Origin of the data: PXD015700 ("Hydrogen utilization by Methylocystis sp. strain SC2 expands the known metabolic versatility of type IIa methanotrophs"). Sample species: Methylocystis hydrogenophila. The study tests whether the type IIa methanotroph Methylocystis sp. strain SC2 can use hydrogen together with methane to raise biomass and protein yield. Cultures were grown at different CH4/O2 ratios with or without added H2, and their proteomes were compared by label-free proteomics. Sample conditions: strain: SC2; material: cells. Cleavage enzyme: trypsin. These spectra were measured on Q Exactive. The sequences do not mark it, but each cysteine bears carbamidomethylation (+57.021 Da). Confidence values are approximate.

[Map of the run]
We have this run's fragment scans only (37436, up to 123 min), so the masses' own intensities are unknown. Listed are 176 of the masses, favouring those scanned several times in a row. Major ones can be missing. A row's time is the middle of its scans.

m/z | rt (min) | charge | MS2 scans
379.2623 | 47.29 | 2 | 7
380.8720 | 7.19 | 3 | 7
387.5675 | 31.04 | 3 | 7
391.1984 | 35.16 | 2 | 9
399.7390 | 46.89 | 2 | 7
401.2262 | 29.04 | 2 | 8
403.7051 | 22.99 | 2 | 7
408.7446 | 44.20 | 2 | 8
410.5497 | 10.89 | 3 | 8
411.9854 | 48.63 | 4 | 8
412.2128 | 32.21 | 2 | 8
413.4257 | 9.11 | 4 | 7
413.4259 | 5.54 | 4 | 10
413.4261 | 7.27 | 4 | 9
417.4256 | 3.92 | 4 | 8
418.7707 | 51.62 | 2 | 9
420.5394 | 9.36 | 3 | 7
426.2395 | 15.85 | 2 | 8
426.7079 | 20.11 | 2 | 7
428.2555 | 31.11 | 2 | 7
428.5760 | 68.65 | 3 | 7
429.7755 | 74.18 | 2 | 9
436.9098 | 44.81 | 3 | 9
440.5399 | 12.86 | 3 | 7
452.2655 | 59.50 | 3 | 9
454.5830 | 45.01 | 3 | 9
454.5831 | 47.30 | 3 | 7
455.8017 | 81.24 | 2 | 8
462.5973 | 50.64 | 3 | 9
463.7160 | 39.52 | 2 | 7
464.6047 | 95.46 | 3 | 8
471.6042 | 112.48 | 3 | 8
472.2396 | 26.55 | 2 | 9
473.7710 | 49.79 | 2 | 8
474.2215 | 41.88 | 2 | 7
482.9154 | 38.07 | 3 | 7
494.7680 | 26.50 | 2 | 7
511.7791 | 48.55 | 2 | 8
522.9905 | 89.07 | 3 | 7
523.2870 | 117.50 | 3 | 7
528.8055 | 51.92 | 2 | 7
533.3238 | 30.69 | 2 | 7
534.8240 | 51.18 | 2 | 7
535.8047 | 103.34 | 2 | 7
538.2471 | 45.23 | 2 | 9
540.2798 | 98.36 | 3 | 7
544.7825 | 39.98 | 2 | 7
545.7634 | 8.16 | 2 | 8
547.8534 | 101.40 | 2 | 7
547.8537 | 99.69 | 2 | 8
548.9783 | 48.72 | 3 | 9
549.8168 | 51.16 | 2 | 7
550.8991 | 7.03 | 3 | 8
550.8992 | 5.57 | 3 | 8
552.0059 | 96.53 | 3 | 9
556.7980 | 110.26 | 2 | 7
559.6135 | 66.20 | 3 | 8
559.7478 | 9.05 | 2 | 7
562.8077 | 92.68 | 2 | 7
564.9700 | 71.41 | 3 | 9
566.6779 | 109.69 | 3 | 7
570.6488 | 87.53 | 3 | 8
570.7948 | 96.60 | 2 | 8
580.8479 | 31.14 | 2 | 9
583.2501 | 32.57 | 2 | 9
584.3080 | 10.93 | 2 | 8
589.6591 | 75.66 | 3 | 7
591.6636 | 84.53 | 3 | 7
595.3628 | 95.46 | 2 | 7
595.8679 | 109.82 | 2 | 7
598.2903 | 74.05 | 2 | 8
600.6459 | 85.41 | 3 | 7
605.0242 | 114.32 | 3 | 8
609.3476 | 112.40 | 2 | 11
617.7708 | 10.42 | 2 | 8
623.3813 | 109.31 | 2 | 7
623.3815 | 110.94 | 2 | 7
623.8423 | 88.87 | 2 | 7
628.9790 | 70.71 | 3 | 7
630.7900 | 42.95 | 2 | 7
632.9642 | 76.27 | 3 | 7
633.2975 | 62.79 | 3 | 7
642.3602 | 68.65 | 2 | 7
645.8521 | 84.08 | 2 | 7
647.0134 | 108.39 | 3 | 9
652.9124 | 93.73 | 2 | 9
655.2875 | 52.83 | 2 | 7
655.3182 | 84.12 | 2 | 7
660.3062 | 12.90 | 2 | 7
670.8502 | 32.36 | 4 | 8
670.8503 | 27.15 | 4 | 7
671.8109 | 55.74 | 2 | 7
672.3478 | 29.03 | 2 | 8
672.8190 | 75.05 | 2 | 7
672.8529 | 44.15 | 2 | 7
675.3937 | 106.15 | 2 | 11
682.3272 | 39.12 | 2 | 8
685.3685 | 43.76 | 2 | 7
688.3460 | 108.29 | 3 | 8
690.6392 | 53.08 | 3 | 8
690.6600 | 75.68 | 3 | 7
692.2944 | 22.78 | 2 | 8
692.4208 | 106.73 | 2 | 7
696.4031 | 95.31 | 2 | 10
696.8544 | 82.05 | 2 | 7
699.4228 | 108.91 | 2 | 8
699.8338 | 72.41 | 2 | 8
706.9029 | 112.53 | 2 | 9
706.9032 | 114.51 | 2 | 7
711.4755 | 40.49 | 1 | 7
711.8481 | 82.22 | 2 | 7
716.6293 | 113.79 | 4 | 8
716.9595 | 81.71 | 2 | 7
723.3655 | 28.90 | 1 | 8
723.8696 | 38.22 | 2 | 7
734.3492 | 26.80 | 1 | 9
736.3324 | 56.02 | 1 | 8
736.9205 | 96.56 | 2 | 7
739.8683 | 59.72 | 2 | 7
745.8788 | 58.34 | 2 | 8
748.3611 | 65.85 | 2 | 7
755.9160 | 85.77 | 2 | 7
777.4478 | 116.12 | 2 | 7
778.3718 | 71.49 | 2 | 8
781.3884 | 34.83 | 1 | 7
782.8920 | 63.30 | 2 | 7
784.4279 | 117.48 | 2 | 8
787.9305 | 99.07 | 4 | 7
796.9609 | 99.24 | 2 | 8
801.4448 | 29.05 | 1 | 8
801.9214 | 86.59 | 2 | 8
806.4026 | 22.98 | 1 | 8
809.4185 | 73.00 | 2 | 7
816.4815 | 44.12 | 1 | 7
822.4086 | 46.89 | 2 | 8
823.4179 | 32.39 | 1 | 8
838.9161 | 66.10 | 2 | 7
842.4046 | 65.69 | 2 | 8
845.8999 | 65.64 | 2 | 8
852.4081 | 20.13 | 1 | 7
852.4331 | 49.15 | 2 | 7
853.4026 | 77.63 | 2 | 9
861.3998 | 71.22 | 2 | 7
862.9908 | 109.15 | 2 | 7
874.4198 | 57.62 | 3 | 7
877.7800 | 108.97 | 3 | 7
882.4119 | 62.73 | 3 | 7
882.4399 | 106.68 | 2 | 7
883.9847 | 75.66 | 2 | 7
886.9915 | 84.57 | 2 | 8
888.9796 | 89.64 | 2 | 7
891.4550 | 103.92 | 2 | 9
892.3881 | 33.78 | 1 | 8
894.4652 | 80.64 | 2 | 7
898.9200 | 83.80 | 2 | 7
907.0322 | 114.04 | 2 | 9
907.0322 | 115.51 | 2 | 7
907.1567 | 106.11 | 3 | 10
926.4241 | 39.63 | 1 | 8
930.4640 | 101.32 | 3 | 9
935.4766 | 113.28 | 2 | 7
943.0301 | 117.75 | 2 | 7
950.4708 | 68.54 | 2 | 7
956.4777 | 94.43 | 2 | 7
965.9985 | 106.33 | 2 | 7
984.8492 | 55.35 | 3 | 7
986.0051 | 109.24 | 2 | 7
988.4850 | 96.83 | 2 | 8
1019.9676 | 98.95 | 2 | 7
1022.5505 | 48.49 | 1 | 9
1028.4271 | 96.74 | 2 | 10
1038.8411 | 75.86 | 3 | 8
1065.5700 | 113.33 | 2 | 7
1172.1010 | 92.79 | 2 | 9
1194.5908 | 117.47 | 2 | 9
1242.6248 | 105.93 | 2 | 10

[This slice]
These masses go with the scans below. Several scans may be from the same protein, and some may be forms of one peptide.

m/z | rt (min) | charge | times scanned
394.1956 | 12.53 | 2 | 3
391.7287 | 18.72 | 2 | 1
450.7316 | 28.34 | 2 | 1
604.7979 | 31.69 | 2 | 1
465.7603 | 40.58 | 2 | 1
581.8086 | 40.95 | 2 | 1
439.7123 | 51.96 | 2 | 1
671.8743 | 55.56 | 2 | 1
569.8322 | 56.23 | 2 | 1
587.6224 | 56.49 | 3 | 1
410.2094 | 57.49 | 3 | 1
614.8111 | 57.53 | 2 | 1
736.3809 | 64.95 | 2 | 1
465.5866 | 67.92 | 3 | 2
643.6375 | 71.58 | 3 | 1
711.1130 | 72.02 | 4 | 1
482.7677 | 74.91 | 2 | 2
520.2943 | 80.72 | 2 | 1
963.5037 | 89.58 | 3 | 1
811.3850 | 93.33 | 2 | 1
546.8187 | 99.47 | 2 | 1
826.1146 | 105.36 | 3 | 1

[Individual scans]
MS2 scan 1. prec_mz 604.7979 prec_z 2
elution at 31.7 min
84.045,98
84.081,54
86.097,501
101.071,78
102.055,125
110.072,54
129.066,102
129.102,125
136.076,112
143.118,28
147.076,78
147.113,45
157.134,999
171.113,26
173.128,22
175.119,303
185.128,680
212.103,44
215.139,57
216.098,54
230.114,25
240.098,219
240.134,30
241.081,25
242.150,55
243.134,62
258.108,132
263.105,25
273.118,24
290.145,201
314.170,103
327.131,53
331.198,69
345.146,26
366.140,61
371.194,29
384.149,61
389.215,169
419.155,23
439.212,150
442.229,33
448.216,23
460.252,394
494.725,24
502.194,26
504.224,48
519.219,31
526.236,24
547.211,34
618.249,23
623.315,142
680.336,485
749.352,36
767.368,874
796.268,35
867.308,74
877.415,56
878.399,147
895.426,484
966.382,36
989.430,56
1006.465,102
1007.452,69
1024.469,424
Shortlist: {"ALEQSGYAVDR": "secure, 99%"}
Marked peaks: 84.045 -> imm. E-18; 86.097 -> imm. L/I; 101.071 -> imm. Q; 102.055 -> imm. E; 136.076 -> imm. Y; 143.118 -> internal AV-28; 157.134 -> a2; 171.113 -> internal AV; 175.119 -> y1; 185.128 -> b2; 215.139 -> internal LE-28; 216.098 -> internal QS; 230.114 -> internal EQ-28; 240.098 -> internal EQ-18; 243.134 -> internal LE; 258.108 -> internal EQ; 273.118 -> y2-17; 290.145 -> y2; 314.170 -> b3; 371.194 -> internal LEQ; 389.215 -> y3; 439.212 -> y8-18^2; 442.229 -> b4; 448.216 -> y8^2; 460.252 -> y4; 504.224 -> y9-17^2; 623.315 -> y5; 680.336 -> y6; 749.352 -> b7; 767.368 -> y7; 877.415 -> y8-18; 878.399 -> y8-17; 895.426 -> y8; 1006.465 -> y9-18; 1024.469 -> y9

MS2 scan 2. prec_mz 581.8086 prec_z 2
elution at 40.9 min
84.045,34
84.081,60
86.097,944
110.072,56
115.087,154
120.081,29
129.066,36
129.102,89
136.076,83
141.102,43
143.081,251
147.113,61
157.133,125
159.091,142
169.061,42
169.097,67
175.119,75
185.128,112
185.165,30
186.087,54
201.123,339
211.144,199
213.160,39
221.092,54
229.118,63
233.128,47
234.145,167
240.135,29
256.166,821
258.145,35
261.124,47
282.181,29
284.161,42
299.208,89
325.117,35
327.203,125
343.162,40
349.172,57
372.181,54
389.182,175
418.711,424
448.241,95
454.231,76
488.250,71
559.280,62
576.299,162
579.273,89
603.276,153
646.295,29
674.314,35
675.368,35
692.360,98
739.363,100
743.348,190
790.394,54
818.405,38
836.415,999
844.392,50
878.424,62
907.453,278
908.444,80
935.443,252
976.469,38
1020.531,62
Shortlist: {"AALAPYQVDSK": "secure, 99%"}
Marked peaks: 84.045 -> imm. Q-17; 84.081 -> imm. K-17; 86.097 -> imm. L/I; 115.087 -> a2; 129.102 -> y1-18; 136.076 -> imm. Y; 141.102 -> internal AP-28; 143.081 -> b2; 147.113 -> y1; 157.133 -> internal AL-28; 169.097 -> internal AP; 185.128 -> internal AL; 233.128 -> internal PY-28; 234.145 -> y2; 256.166 -> b3; 261.124 -> internal PY; 282.181 -> internal LAP; 299.208 -> a4; 327.203 -> b4; 349.172 -> y3; 389.182 -> internal PYQ; 418.711 -> y7^2; 448.241 -> y4; 454.231 -> y8^2; 488.250 -> internal PYQV; 576.299 -> y5; 603.276 -> internal PYQVD; 739.363 -> y6; 818.405 -> y7-18; 836.415 -> y7; 907.453 -> y8; 1020.531 -> y9
Probable second peptide in the scan: DLGGELSETSR/2 at m/z 582.28, with 175.119 -> y1; 229.118 -> b2; 343.162 -> b4; 579.273 -> y5; 692.360 -> y6; 878.424 -> y8; 935.443 -> y9

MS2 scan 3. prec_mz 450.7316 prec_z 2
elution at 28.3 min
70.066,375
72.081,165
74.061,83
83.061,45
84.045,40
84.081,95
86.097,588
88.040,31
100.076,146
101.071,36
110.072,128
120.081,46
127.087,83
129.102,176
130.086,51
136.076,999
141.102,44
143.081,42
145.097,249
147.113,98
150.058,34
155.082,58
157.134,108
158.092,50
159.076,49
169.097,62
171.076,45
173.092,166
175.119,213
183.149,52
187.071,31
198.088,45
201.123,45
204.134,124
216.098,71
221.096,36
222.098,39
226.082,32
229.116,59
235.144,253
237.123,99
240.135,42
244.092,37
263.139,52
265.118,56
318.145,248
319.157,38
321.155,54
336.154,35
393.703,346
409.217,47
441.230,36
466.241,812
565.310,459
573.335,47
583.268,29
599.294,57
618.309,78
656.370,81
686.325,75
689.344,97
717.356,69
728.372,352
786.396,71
Shortlist: {"ATYVGAYR": "secure, 99%"}
Marked peaks: 72.081 -> imm. V; 74.061 -> imm. T; 136.076 -> imm. Y; 145.097 -> a2; 155.082 -> b2-18; 158.092 -> y1-17; 173.092 -> b2; 175.119 -> y1; 235.144 -> internal YV-28; 237.123 -> internal TY-28; 263.139 -> internal YV; 265.118 -> internal TY; 318.145 -> b3-18; 321.155 -> y2-17; 336.154 -> b3; 409.217 -> y3; 466.241 -> y4; 565.310 -> y5; 728.372 -> y6

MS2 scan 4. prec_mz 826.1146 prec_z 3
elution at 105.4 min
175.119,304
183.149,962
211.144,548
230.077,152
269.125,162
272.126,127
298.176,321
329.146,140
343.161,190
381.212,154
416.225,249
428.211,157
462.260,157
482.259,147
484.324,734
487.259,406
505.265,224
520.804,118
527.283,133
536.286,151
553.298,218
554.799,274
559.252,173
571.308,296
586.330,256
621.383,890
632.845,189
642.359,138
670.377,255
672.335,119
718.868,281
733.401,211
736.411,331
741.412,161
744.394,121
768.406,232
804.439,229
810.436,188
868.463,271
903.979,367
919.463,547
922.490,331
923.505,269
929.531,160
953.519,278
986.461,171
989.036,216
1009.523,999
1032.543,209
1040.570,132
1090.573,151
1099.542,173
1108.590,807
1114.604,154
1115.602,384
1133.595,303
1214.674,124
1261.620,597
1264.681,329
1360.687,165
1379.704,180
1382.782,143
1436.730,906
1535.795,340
Shortlist: {"PLSTTAVASLVGDGVVSWDHPIVR": "probable, 90%"}
Marked peaks: 175.119 -> y1; 183.149 -> a2; 211.144 -> b2; 230.077 -> internal GDG; 272.126 -> internal VGD; 298.176 -> b3; 329.146 -> internal VGDG; 381.212 -> b4-18; 482.259 -> b5-18; 484.324 -> y4; 505.265 -> y8^2; 553.298 -> b6-18; 554.799 -> y9^2; 571.308 -> b6; 621.383 -> y5; 632.845 -> y11^2; 670.377 -> b7; 718.868 -> y13^2; 736.411 -> y6; 741.412 -> b8; 768.406 -> y14^2; 810.436 -> b9-18; 868.463 -> y16^2; 903.979 -> y17^2; 922.490 -> y7; 953.519 -> y18^2; 989.036 -> y19^2; 1009.523 -> y8; 1090.573 -> y9-18; 1108.590 -> y9; 1133.595 -> y22^2; 1264.681 -> y11; 1379.704 -> y12; 1436.730 -> y13; 1535.795 -> y14

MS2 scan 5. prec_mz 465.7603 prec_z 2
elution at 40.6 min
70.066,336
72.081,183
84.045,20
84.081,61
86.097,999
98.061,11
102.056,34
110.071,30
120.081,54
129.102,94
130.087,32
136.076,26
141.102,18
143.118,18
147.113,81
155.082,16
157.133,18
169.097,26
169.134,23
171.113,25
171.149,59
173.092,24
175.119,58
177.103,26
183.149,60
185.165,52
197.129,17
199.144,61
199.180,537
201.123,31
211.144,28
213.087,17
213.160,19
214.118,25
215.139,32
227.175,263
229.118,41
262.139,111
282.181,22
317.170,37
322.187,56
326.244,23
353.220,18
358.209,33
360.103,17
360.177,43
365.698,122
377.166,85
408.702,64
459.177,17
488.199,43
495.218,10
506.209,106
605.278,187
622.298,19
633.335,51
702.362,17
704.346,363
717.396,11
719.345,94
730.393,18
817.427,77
Shortlist: {"LLVVEDDK": "secure, 99%"}
Marked peaks: 72.081 -> imm. V; 84.045 -> imm. E-18; 84.081 -> imm. K-17; 86.097 -> imm. L/I; 102.056 -> imm. E; 129.102 -> y1-18; 130.087 -> y1-17; 147.113 -> y1; 171.149 -> internal VV-28; 185.165 -> internal LV-28; 199.144 -> internal VV; 199.180 -> a2; 201.123 -> internal VE-28; 213.160 -> internal LV; 227.175 -> b2; 229.118 -> internal VE; 262.139 -> y2; 326.244 -> b3; 360.103 -> internal EDD; 377.166 -> y3; 488.199 -> y4-18; 506.209 -> y4; 605.278 -> y5; 704.346 -> y6; 817.427 -> y7

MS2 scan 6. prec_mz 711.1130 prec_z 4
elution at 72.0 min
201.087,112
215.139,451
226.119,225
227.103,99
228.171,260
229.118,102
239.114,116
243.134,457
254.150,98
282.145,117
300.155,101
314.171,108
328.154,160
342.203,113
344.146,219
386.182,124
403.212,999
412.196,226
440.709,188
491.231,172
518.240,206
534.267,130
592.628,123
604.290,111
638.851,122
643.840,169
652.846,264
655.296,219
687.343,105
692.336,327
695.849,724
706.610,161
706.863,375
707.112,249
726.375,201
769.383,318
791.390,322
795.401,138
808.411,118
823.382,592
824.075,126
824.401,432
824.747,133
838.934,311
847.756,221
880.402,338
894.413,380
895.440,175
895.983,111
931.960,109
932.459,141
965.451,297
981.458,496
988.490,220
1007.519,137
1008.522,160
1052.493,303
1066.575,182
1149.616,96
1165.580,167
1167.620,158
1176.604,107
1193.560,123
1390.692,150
Shortlist: {"EIVKPEALADTHFPQIATGPAHDPMR": "secure, 99%"}
Marked peaks: 201.087 -> internal EA; 215.139 -> a2; 226.119 -> internal PQ; 227.103 -> internal PE; 228.171 -> internal VK; 239.114 -> internal TH; 243.134 -> b2; 300.155 -> internal LAD; 314.171 -> internal EAL; 328.154 -> y5^2; 342.203 -> b3; 386.182 -> y3-17; 403.212 -> y3; 412.196 -> y7^2; 440.709 -> y8^2; 491.231 -> y9^2; 518.240 -> y4; 592.628 -> y16^3; 643.840 -> b12-18^2; 652.846 -> b12^2; 655.296 -> y5; 687.343 -> y13-17^2; 692.336 -> y19^3; 695.849 -> y13^2; 706.610 -> parent-18^4; 706.863 -> parent-17^4; 707.112 -> parent-17^4 M+1; 726.375 -> b13^2; 769.383 -> y14^2; 791.390 -> y22^3; 823.382 -> y7; 838.934 -> b15^2; 880.402 -> y8; 981.458 -> y9; 1052.493 -> y10; 1066.575 -> b10; 1149.616 -> b11-18; 1165.580 -> y11; 1167.620 -> b11; 1390.692 -> y13

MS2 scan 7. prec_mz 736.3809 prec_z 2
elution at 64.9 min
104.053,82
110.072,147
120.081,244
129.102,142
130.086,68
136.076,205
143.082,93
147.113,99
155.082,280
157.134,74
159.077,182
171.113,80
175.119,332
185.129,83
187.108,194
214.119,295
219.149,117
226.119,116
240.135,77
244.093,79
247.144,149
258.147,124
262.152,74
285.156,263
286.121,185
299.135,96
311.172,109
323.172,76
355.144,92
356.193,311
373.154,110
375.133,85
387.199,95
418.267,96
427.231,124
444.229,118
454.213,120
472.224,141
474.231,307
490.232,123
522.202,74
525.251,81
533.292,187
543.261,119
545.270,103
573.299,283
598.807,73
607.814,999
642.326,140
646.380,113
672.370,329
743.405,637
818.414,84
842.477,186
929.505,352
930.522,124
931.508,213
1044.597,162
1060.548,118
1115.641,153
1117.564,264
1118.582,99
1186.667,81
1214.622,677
Shortlist: {"TGVPGMSVAVVSPDR": "secure, 99%"}
Marked peaks: 104.053 -> imm. M; 155.082 -> internal PG; 159.077 -> b2; 171.113 -> internal VA; 175.119 -> y1; 187.108 -> internal SV; 240.135 -> b3-18; 258.147 -> b3; 286.121 -> internal PGM; 311.172 -> internal GVPG; 373.154 -> internal PGMS; 387.199 -> y3; 472.224 -> internal PGMSV; 474.231 -> y4; 525.251 -> b6-18; 543.261 -> b6; 573.299 -> y5; 598.807 -> y12-18^2; 607.814 -> y12^2; 672.370 -> y6; 743.405 -> y7; 842.477 -> y8; 929.505 -> y9; 1060.548 -> y10; 1117.564 -> y11; 1214.622 -> y12

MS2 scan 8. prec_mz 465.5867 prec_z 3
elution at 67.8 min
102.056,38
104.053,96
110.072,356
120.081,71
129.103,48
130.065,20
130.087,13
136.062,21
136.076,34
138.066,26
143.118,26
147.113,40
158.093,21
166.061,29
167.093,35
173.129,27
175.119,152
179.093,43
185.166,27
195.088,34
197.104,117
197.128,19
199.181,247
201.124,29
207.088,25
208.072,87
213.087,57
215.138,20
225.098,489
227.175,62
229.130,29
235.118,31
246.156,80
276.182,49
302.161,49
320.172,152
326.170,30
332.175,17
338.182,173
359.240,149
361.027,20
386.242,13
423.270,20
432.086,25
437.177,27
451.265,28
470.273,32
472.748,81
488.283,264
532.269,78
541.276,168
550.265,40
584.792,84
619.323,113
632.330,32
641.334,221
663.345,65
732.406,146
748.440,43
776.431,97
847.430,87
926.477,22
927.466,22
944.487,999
Shortlist: {"ILSHPDLMELAR": "secure, 99%"}
Marked peaks: 102.056 -> imm. E; 104.053 -> imm. M; 110.072 -> imm. H; 158.093 -> y1-17; 173.129 -> internal LS-28; 175.119 -> y1; 197.104 -> internal SH-28; 199.181 -> a2; 201.124 -> internal LS; 207.088 -> internal SH-18; 213.087 -> internal PD; 225.098 -> internal SH; 227.175 -> b2; 229.130 -> y2-17; 235.118 -> internal HP; 246.156 -> y2; 320.172 -> internal LSH-18; 326.170 -> internal PDL; 332.175 -> b6^2; 338.182 -> internal LSH; 359.240 -> y3; 423.270 -> a4; 437.177 -> internal SHPD; 451.265 -> b4; 470.273 -> y4-18; 472.748 -> y8^2; 488.283 -> y4; 532.269 -> y9-18^2; 541.276 -> y9^2; 584.792 -> y10^2; 619.323 -> y5; 632.330 -> y11-18^2; 641.334 -> y11^2; 663.345 -> b6; 732.406 -> y6; 776.431 -> b7; 847.430 -> y7; 926.477 -> y8-18; 927.466 -> y8-17; 944.487 -> y8

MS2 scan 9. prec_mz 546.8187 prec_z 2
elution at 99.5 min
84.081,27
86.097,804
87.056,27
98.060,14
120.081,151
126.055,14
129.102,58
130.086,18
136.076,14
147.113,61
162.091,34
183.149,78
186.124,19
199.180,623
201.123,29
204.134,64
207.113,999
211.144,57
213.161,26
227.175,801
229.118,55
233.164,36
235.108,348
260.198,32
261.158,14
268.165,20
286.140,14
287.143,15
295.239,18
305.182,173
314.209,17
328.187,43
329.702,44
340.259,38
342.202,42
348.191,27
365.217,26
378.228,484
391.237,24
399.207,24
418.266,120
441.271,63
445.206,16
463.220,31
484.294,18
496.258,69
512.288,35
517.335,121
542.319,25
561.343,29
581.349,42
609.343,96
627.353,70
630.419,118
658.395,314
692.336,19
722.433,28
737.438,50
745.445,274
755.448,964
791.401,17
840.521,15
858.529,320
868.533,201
Shortlist: {"SFLDIVLTGK": "secure, 99%"}
Marked peaks: 84.081 -> imm. K-17; 86.097 -> imm. L/I; 120.081 -> imm. F; 129.102 -> y1-18; 130.086 -> y1-17; 147.113 -> y1; 186.124 -> y2-18; 201.123 -> internal LD-28; 204.134 -> y2; 207.113 -> a2; 213.161 -> internal IV; 229.118 -> internal LD; 233.164 -> internal FL-28; 235.108 -> b2; 261.158 -> internal FL; 305.182 -> y3; 314.209 -> internal VLT; 328.187 -> internal DIV; 342.202 -> internal LDI; 348.191 -> b3; 418.266 -> y4; 441.271 -> internal LDIV; 445.206 -> b4-18; 463.220 -> b4; 517.335 -> y5; 630.419 -> y6; 745.445 -> y7; 840.521 -> y8-18; 858.529 -> y8

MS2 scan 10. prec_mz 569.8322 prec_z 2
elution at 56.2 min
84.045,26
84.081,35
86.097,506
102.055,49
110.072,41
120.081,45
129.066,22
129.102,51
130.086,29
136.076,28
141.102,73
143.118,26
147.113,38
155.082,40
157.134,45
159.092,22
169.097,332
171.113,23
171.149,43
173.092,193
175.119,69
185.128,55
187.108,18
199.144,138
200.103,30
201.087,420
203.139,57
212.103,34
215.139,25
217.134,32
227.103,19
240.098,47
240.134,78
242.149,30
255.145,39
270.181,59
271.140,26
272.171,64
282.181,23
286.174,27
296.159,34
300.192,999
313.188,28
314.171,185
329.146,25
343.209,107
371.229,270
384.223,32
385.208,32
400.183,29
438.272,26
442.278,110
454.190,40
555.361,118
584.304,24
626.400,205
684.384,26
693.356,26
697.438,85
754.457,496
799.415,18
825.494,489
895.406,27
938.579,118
Shortlist: {"AEIAGAALVAPR": "secure, 99%"}
Marked peaks: 84.045 -> imm. E-18; 86.097 -> imm. L/I; 102.055 -> imm. E; 129.066 -> internal AG; 141.102 -> internal AP-28; 143.118 -> internal VA-28; 157.134 -> internal IA-28; 169.097 -> internal AP; 171.113 -> internal VA; 173.092 -> a2; 175.119 -> y1; 185.128 -> internal IA; 200.103 -> internal AGA; 201.087 -> b2; 242.149 -> internal IAG; 255.145 -> y2-17; 271.140 -> internal AGAA; 272.171 -> y2; 286.174 -> a3; 296.159 -> b3-18; 313.188 -> internal IAGA; 314.171 -> b3; 343.209 -> y3; 385.208 -> b4; 442.278 -> y4; 555.361 -> y5; 584.304 -> b7; 626.400 -> y6; 697.438 -> y7; 754.457 -> y8; 825.494 -> y9; 938.579 -> y10

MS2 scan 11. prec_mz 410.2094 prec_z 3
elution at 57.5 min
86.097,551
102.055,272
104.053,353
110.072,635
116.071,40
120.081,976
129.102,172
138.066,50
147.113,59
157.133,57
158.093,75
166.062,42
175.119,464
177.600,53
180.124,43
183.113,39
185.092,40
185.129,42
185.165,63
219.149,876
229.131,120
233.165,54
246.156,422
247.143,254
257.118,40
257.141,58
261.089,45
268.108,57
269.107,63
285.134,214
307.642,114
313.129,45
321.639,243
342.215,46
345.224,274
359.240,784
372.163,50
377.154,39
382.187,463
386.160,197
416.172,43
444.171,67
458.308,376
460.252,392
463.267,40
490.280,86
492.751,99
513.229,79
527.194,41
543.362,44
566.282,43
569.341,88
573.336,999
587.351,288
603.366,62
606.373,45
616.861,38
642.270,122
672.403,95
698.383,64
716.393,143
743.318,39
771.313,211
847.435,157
Shortlist: {"PFHMEEVLAR": "secure, 99%"}
Marked peaks: 86.097 -> imm. L/I; 102.055 -> imm. E; 104.053 -> imm. M; 110.072 -> imm. H; 120.081 -> imm. F; 157.133 -> internal LA-28; 158.093 -> y1-17; 175.119 -> y1; 180.124 -> y3^2; 185.129 -> internal LA; 229.131 -> y2-17; 246.156 -> y2; 257.118 -> b4^2; 257.141 -> internal FH-28; 261.089 -> internal ME; 269.107 -> internal HM; 285.134 -> internal FH; 321.639 -> b5^2; 342.215 -> y3-17; 359.240 -> y3; 377.154 -> b6-18^2; 382.187 -> b3; 386.160 -> b6^2; 416.172 -> internal FHM; 458.308 -> y4; 492.751 -> y8^2; 513.229 -> b4; 527.194 -> internal HMEE; 566.282 -> y9^2; 569.341 -> y5-18; 587.351 -> y5; 642.270 -> b5; 698.383 -> y6-18; 716.393 -> y6; 743.318 -> a6; 771.313 -> b6; 847.435 -> y7

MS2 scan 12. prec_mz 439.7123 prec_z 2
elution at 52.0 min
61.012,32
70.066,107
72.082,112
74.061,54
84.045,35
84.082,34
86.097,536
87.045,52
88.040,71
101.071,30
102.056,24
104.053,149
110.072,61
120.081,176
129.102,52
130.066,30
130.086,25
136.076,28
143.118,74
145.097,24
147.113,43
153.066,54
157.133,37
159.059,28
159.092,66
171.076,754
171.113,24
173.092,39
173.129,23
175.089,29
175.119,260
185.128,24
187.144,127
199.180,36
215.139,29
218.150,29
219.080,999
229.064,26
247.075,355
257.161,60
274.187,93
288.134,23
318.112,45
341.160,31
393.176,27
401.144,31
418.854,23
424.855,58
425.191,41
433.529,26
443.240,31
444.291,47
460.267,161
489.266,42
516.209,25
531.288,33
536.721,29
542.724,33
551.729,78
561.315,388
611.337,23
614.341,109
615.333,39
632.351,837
Shortlist: {"DMATWVR": "secure, 99%"}
Marked peaks: 72.082 -> imm. V; 74.061 -> imm. T; 88.040 -> a1; 104.053 -> imm. M; 145.097 -> internal AT-28; 159.092 -> imm. W; 173.092 -> internal AT; 175.119 -> y1; 219.080 -> a2; 229.064 -> b2-18; 247.075 -> b2; 257.161 -> y2-17; 274.187 -> y2; 288.134 -> internal TW; 318.112 -> b3; 443.240 -> y3-17; 460.267 -> y3; 561.315 -> y4; 614.341 -> y5-18; 632.351 -> y5

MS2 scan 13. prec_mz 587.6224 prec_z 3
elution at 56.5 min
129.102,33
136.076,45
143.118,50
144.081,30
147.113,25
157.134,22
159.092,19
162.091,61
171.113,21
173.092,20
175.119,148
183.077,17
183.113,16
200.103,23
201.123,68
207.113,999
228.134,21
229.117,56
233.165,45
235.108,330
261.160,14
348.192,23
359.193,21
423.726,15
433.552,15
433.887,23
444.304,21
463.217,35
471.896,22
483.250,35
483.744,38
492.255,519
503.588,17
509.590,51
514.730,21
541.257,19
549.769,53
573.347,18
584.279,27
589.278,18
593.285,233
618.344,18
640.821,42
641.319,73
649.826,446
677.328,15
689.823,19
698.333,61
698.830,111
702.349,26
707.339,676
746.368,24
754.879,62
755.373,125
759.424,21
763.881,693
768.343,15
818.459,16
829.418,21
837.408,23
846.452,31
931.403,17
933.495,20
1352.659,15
Shortlist: {"SFLDLSDHSGEELRR": "secure, 99%"}
Marked peaks: 175.119 -> y1; 183.113 -> internal LS-18; 201.123 -> internal LS; 207.113 -> a2; 229.117 -> internal LD; 233.165 -> internal FL-28; 235.108 -> b2; 261.160 -> internal FL; 348.192 -> b3; 423.726 -> y7^2; 444.304 -> y3; 463.217 -> b4; 471.896 -> y12^3; 483.250 -> y8-18^2; 483.744 -> y8-17^2; 492.255 -> y8^2; 509.590 -> y13^3; 541.257 -> y9-17^2; 549.769 -> y9^2; 573.347 -> y4; 584.279 -> y10-18^2; 593.285 -> y10^2; 640.821 -> y11-18^2; 649.826 -> y11^2; 698.333 -> y12-18^2; 698.830 -> y12-17^2; 707.339 -> y12^2; 754.879 -> y13-18^2; 755.373 -> y13-17^2; 763.881 -> y13^2; 829.418 -> y7-17; 837.408 -> y14^2

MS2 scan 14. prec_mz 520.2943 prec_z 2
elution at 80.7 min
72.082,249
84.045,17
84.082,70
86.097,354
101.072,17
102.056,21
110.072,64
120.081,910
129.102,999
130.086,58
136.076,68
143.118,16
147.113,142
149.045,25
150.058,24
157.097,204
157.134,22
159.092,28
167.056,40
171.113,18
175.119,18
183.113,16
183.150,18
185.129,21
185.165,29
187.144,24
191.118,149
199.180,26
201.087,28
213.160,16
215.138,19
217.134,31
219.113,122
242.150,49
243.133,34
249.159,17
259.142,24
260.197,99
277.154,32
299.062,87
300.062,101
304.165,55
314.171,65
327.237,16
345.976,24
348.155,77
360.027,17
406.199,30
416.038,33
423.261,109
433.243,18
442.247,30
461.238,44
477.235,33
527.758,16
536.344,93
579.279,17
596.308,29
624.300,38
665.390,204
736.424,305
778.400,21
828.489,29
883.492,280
Shortlist: {"GVFAELYLK": "secure, 99%"}
Marked peaks: 72.082 -> imm. V; 84.045 -> imm. E-18; 84.082 -> imm. K-17; 86.097 -> imm. L/I; 102.056 -> imm. E; 120.081 -> imm. F; 129.102 -> a2; 130.086 -> y1-17; 136.076 -> imm. Y; 147.113 -> y1; 157.097 -> b2; 191.118 -> internal FA-28; 201.087 -> internal AE; 215.138 -> internal EL-28; 219.113 -> internal FA; 243.133 -> internal EL; 249.159 -> internal LY-28; 260.197 -> y2; 277.154 -> internal LY; 304.165 -> b3; 314.171 -> internal AEL; 348.155 -> internal FAE; 406.199 -> internal ELY; 423.261 -> y3; 433.243 -> y7-18^2; 442.247 -> y7^2; 461.238 -> internal FAEL; 477.235 -> internal AELY; 536.344 -> y4; 665.390 -> y5; 736.424 -> y6; 883.492 -> y7

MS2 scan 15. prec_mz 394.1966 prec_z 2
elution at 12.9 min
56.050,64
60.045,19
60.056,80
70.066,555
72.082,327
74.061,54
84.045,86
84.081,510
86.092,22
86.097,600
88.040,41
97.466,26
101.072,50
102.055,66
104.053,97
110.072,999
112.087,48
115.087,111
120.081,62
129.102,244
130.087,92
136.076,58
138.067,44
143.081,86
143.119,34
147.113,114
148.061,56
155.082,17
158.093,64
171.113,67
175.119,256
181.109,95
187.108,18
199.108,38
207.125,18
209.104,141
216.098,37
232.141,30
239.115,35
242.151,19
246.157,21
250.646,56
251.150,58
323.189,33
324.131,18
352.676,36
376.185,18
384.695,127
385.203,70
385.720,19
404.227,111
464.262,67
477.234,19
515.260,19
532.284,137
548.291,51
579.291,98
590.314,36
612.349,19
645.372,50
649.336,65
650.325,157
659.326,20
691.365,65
Shortlist: {"HADFAAR": "secure, 98%"}
Marked peaks: 88.040 -> imm. D; 110.072 -> imm. H; 112.087 -> imm. R-17; 120.081 -> imm. F; 158.093 -> y1-17; 175.119 -> y1; 181.109 -> a2; 209.104 -> b2; 246.157 -> y2; 324.131 -> b3; 464.262 -> y4; 579.291 -> y5; 650.325 -> y6

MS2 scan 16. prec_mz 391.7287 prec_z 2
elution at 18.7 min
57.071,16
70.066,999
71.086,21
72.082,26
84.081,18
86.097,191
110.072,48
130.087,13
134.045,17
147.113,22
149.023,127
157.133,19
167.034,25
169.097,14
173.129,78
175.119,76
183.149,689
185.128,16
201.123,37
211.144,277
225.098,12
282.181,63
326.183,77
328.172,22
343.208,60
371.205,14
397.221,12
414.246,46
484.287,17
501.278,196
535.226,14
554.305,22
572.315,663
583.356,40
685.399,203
Shortlist: {"PLASAPAR": "secure, 99%"}
Marked peaks: 70.066 -> imm. P; 86.097 -> imm. L/I; 157.133 -> internal LA-28; 169.097 -> internal AP; 175.119 -> y1; 183.149 -> a2; 185.128 -> internal LA; 211.144 -> b2; 282.181 -> b3; 326.183 -> y3-17; 343.208 -> y3; 397.221 -> y4-17; 414.246 -> y4; 501.278 -> y5; 554.305 -> y6-18; 572.315 -> y6; 685.399 -> y7

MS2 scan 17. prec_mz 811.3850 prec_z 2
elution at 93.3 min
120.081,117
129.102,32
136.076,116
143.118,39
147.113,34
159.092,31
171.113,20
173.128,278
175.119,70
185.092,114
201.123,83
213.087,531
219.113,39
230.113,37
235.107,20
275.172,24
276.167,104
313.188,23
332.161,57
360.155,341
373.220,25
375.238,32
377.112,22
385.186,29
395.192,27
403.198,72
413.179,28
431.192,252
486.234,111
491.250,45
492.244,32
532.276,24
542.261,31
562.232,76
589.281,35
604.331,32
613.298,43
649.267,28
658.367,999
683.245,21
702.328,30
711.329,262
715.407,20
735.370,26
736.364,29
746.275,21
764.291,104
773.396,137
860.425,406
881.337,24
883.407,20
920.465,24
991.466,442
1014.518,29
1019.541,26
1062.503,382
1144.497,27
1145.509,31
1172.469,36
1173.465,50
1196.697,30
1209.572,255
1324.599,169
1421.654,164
Shortlist: {"SLPDFAMSDPWVTR": "secure, 99%"}
Marked peaks: 120.081 -> imm. F; 159.092 -> imm. W; 173.128 -> a2; 175.119 -> y1; 185.092 -> internal PD-28; 201.123 -> b2; 213.087 -> internal PD; 219.113 -> internal FA; 276.167 -> y2; 360.155 -> internal PDF; 375.238 -> y3; 395.192 -> b4-18; 431.192 -> internal PDFA; 542.261 -> b5-18; 562.232 -> internal PDFAM; 613.298 -> b6-18; 649.267 -> internal PDFAMS; 658.367 -> y5; 702.328 -> y12-18^2; 711.329 -> y12^2; 773.396 -> y6; 860.425 -> y7; 991.466 -> y8; 1062.503 -> y9; 1209.572 -> y10; 1324.599 -> y11; 1421.654 -> y12
Probable second peptide in the scan: TPHDEWDYAGINFM[Oxidation]MLSEQK/3 at m/z 810.02, with 147.113 -> y1; 275.172 -> y2; 491.250 -> y4; 604.331 -> y5; 735.370 -> y6; 881.337 -> b7; 1172.469 -> b10

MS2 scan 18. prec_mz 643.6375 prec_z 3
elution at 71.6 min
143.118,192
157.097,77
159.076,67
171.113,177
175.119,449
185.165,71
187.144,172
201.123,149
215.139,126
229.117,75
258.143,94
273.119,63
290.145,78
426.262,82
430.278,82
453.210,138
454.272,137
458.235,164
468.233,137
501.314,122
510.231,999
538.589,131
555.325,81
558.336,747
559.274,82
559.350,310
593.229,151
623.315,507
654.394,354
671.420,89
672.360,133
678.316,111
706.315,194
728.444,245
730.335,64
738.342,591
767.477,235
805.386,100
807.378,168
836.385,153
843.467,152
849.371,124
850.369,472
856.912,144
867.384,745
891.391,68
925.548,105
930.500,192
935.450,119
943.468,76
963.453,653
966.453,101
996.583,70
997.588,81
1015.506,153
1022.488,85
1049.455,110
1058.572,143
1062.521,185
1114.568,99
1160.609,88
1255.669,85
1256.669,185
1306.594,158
Shortlist: {"SGLPDHAGDLVEDIGYDR": "secure, 99%"}
Marked peaks: 143.118 -> internal GL-28; 171.113 -> internal GL; 175.119 -> y1; 201.123 -> internal DL-28; 229.117 -> internal DL; 258.143 -> b3; 273.119 -> y2-17; 290.145 -> y2; 453.210 -> y3; 510.231 -> y4; 593.229 -> internal PDHAGD; 623.315 -> y5; 678.316 -> b7; 738.342 -> y6; 836.385 -> y15^2; 849.371 -> y7-18; 850.369 -> b9; 867.384 -> y7; 963.453 -> b10; 966.453 -> y8; 1062.521 -> b11; 1306.594 -> b13

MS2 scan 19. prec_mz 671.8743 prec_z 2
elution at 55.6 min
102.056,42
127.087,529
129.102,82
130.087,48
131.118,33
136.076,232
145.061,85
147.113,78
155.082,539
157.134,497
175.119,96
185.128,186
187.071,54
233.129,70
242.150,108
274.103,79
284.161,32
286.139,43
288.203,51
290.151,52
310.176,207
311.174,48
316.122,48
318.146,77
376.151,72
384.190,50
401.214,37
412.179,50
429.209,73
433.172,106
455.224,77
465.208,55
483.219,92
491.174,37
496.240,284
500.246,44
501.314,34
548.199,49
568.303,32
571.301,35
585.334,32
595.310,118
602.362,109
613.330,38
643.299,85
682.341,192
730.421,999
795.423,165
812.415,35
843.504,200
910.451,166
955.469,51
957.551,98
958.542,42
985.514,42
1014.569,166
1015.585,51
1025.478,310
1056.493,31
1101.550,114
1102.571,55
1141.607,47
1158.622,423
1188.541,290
Shortlist: {"AIGSGNIGATNVLR": "secure, 99%"}
Marked peaks: 145.061 -> internal GS; 157.134 -> a2; 175.119 -> y1; 185.128 -> b2; 242.150 -> b3; 288.203 -> y2; 311.174 -> b4-18; 483.219 -> b6-17; 500.246 -> b6; 501.314 -> y4; 571.301 -> y12-17^2; 585.334 -> y5-17; 602.362 -> y5; 613.330 -> b7; 730.421 -> y7; 843.504 -> y8; 957.551 -> y9; 1014.569 -> y10; 1158.622 -> y12
Probable second peptide in the scan: GPYDDLSVGEYK/2 at m/z 671.81, with 147.113 -> y1; 155.082 -> b2; 310.176 -> y2; 318.146 -> b3; 433.172 -> b4; 496.240 -> y4; 548.199 -> b5; 595.310 -> y5; 682.341 -> y6; 795.423 -> y7; 910.451 -> y8; 1025.478 -> y9; 1188.541 -> y10

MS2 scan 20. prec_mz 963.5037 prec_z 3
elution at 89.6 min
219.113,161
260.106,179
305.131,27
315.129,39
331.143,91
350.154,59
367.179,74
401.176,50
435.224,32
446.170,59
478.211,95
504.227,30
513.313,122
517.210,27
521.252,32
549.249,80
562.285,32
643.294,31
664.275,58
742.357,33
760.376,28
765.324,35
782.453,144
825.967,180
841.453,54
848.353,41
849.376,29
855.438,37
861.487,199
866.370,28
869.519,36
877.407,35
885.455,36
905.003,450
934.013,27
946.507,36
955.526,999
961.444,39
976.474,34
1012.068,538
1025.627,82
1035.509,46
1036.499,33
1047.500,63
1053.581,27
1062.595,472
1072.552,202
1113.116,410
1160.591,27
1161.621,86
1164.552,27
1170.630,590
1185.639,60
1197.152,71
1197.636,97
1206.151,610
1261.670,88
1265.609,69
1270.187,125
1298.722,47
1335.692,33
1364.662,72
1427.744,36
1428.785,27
Shortlist: {"FAMQADTTLTSASPAALADRPIAVVAGSR": "secure, 99%"}
Marked peaks: 219.113 -> b2; 260.106 -> internal MQ; 315.129 -> internal QAD; 331.143 -> internal AMQ; 350.154 -> b3; 446.170 -> internal MQAD; 478.211 -> b4; 513.313 -> y10^2; 521.252 -> a5; 549.249 -> b5; 664.275 -> b6; 765.324 -> b7; 782.453 -> y16^2; 825.967 -> y17^2; 848.353 -> b8-18; 861.487 -> y18^2; 866.370 -> b8; 869.519 -> y9; 905.003 -> y19^2; 955.526 -> y20^2; 961.444 -> b9-18; 1012.068 -> y21^2; 1025.627 -> y10; 1053.581 -> y22-18^2; 1062.595 -> y22^2; 1113.116 -> y23^2; 1161.621 -> y24-18^2; 1170.630 -> y24^2; 1197.152 -> y25-18^2; 1197.636 -> y25-17^2; 1206.151 -> y25^2; 1261.670 -> y26-17^2; 1270.187 -> y26^2; 1335.692 -> y27^2

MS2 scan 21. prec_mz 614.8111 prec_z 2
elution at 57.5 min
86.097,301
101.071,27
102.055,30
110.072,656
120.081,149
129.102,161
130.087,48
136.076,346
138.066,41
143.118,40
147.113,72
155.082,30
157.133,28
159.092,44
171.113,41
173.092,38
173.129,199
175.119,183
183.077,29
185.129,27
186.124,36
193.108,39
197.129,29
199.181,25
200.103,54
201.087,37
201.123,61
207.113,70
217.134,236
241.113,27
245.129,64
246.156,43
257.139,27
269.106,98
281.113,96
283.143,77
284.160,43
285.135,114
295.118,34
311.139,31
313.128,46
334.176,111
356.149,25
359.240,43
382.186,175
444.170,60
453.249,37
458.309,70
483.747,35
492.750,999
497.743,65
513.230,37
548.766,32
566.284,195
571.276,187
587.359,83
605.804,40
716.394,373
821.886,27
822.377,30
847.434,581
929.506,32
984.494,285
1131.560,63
The same neutral mass as scan 11, in a different charge state and at about the same time. Recurring here: that scan's y1, y2, y3, y4, y6, y7, y8^2 and y9^2.
Shortlist: {"PFHMEEVLAR": "secure, 99%"}
Marked peaks: 86.097 -> imm. L/I; 102.055 -> imm. E; 110.072 -> imm. H; 120.081 -> imm. F; 157.133 -> internal LA-28; 175.119 -> y1; 185.129 -> internal LA; 217.134 -> a2; 241.113 -> internal HM-28; 245.129 -> b2; 246.156 -> y2; 257.139 -> internal FH-28; 269.106 -> internal HM; 285.135 -> internal FH; 359.240 -> y3; 382.186 -> b3; 458.309 -> y4; 483.747 -> y8-18^2; 492.750 -> y8^2; 513.230 -> b4; 566.284 -> y9^2; 605.804 -> parent-18^2; 716.394 -> y6; 847.434 -> y7; 984.494 -> y8; 1131.560 -> y9

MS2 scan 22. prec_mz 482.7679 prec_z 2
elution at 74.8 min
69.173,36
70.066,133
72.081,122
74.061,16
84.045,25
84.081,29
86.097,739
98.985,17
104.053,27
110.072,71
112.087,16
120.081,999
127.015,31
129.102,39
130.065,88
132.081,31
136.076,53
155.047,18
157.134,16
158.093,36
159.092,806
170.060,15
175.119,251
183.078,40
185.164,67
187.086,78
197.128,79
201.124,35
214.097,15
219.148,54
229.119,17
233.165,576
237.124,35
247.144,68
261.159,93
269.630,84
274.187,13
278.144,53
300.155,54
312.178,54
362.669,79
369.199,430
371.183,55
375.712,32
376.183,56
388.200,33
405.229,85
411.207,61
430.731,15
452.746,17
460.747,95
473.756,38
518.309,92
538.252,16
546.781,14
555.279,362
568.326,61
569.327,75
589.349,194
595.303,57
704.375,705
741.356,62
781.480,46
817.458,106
Shortlist: {"FLDAIMVR": "secure, 99%"}
Marked peaks: 72.081 -> imm. V; 86.097 -> imm. L/I; 104.053 -> imm. M; 112.087 -> imm. R-17; 120.081 -> imm. F; 158.093 -> y1-17; 175.119 -> y1; 201.124 -> internal LD-28; 229.119 -> internal LD; 233.165 -> a2; 261.159 -> b2; 274.187 -> y2; 300.155 -> internal LDA; 376.183 -> b3; 388.200 -> y3-17; 405.229 -> y3; 518.309 -> y4; 589.349 -> y5; 704.375 -> y6; 817.458 -> y7

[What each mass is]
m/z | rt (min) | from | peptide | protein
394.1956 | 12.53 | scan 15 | HADFAAR | a variant or close relative of Serine hydrolase (A0ABX6ECN0)
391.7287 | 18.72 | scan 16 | PLASAPAR | Serine hydrolase (A0ABX6ECN0)
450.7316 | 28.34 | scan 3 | ATYVGAYR | Serine hydrolase (A0ABX6ECN0)
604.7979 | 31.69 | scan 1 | ALEQSGYAVDR | DNA-binding response regulator (A0A3G8M0I9)
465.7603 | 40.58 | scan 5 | LLVVEDDK | DNA-binding response regulator (A0A3G8M0I9)
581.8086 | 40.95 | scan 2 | AALAPYQVDSK | argF
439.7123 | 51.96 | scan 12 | DMATWVR | Serine hydrolase (A0ABX6ECN0)
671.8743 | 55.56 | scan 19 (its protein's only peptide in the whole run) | AIGSGNIGATNVLR | plsY (rests on one peptide)
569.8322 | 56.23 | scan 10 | AEIAGAALVAPR | 3'(2'),5'-bisphosphate nucleotidase CysQ (A0ABX6EQK8)
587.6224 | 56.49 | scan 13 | SFLDLSDHSGEELRR | argF
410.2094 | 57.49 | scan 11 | PFHMEEVLAR | DNA-binding response regulator (A0A3G8M0I9)
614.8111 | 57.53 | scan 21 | PFHMEEVLAR | DNA-binding response regulator (A0A3G8M0I9)
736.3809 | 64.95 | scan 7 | TGVPGMSVAVVSPDR | Serine hydrolase (A0ABX6ECN0)
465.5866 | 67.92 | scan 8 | ILSHPDLMELAR | argF
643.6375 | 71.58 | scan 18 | SGLPDHAGDLVEDIGYDR | Serine hydrolase (A0ABX6ECN0)
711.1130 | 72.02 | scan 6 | EIVKPEALADTHFPQIATGPAHDPMR | Serine hydrolase (A0ABX6ECN0)
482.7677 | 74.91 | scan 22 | FLDAIMVR | argF
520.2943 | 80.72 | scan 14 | GVFAELYLK | Transporter substrate-binding domain-containing protein (A0ABX6ELF6)
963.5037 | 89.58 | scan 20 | FAMQADTTLTSASPAALADRPIAVVAGSR | a variant or close relative of Transporter substrate-binding domain-containing protein (A0ABX6ELF6)
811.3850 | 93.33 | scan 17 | SLPDFAMSDPWVTR | Serine hydrolase (A0ABX6ECN0)
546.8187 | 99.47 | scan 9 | SFLDIVLTGK | Serine hydrolase (A0ABX6ECN0)
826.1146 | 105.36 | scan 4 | PLSTTAVASLVGDGVVSWDHPIVR | a variant or close relative of Serine hydrolase (A0ABX6ECN0)

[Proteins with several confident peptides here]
- Scans 1, 5, 11 and 21: 3 peptides of DNA-binding response regulator (EHO51_01215, A0A3G8M0I9, Methylocystis rosea). These scans cover residues 3-10, 19-29 and 102-111 of its 227 residues.
- Scans 2, 8, 13 and 22: 4 peptides of Ornithine carbamoyltransferase (argF, A0ABX6EK16, Methylocystis rosea). These scans cover residues 11-25, 105-124 and 245-255 of its 314 residues.
- Scans 3, 4, 6, 7, 9, 12, 15, 16, 17 and 18: 10 peptides of Serine hydrolase (F7D13_00315, A0ABX6ECN0, Methylocystis rosea) or of its close relatives.
- Scans 14 and 20: 2 peptides of Transporter substrate-binding domain-containing protein (F7D13_14805, A0ABX6ELF6, Methylocystis rosea) or of its close relatives.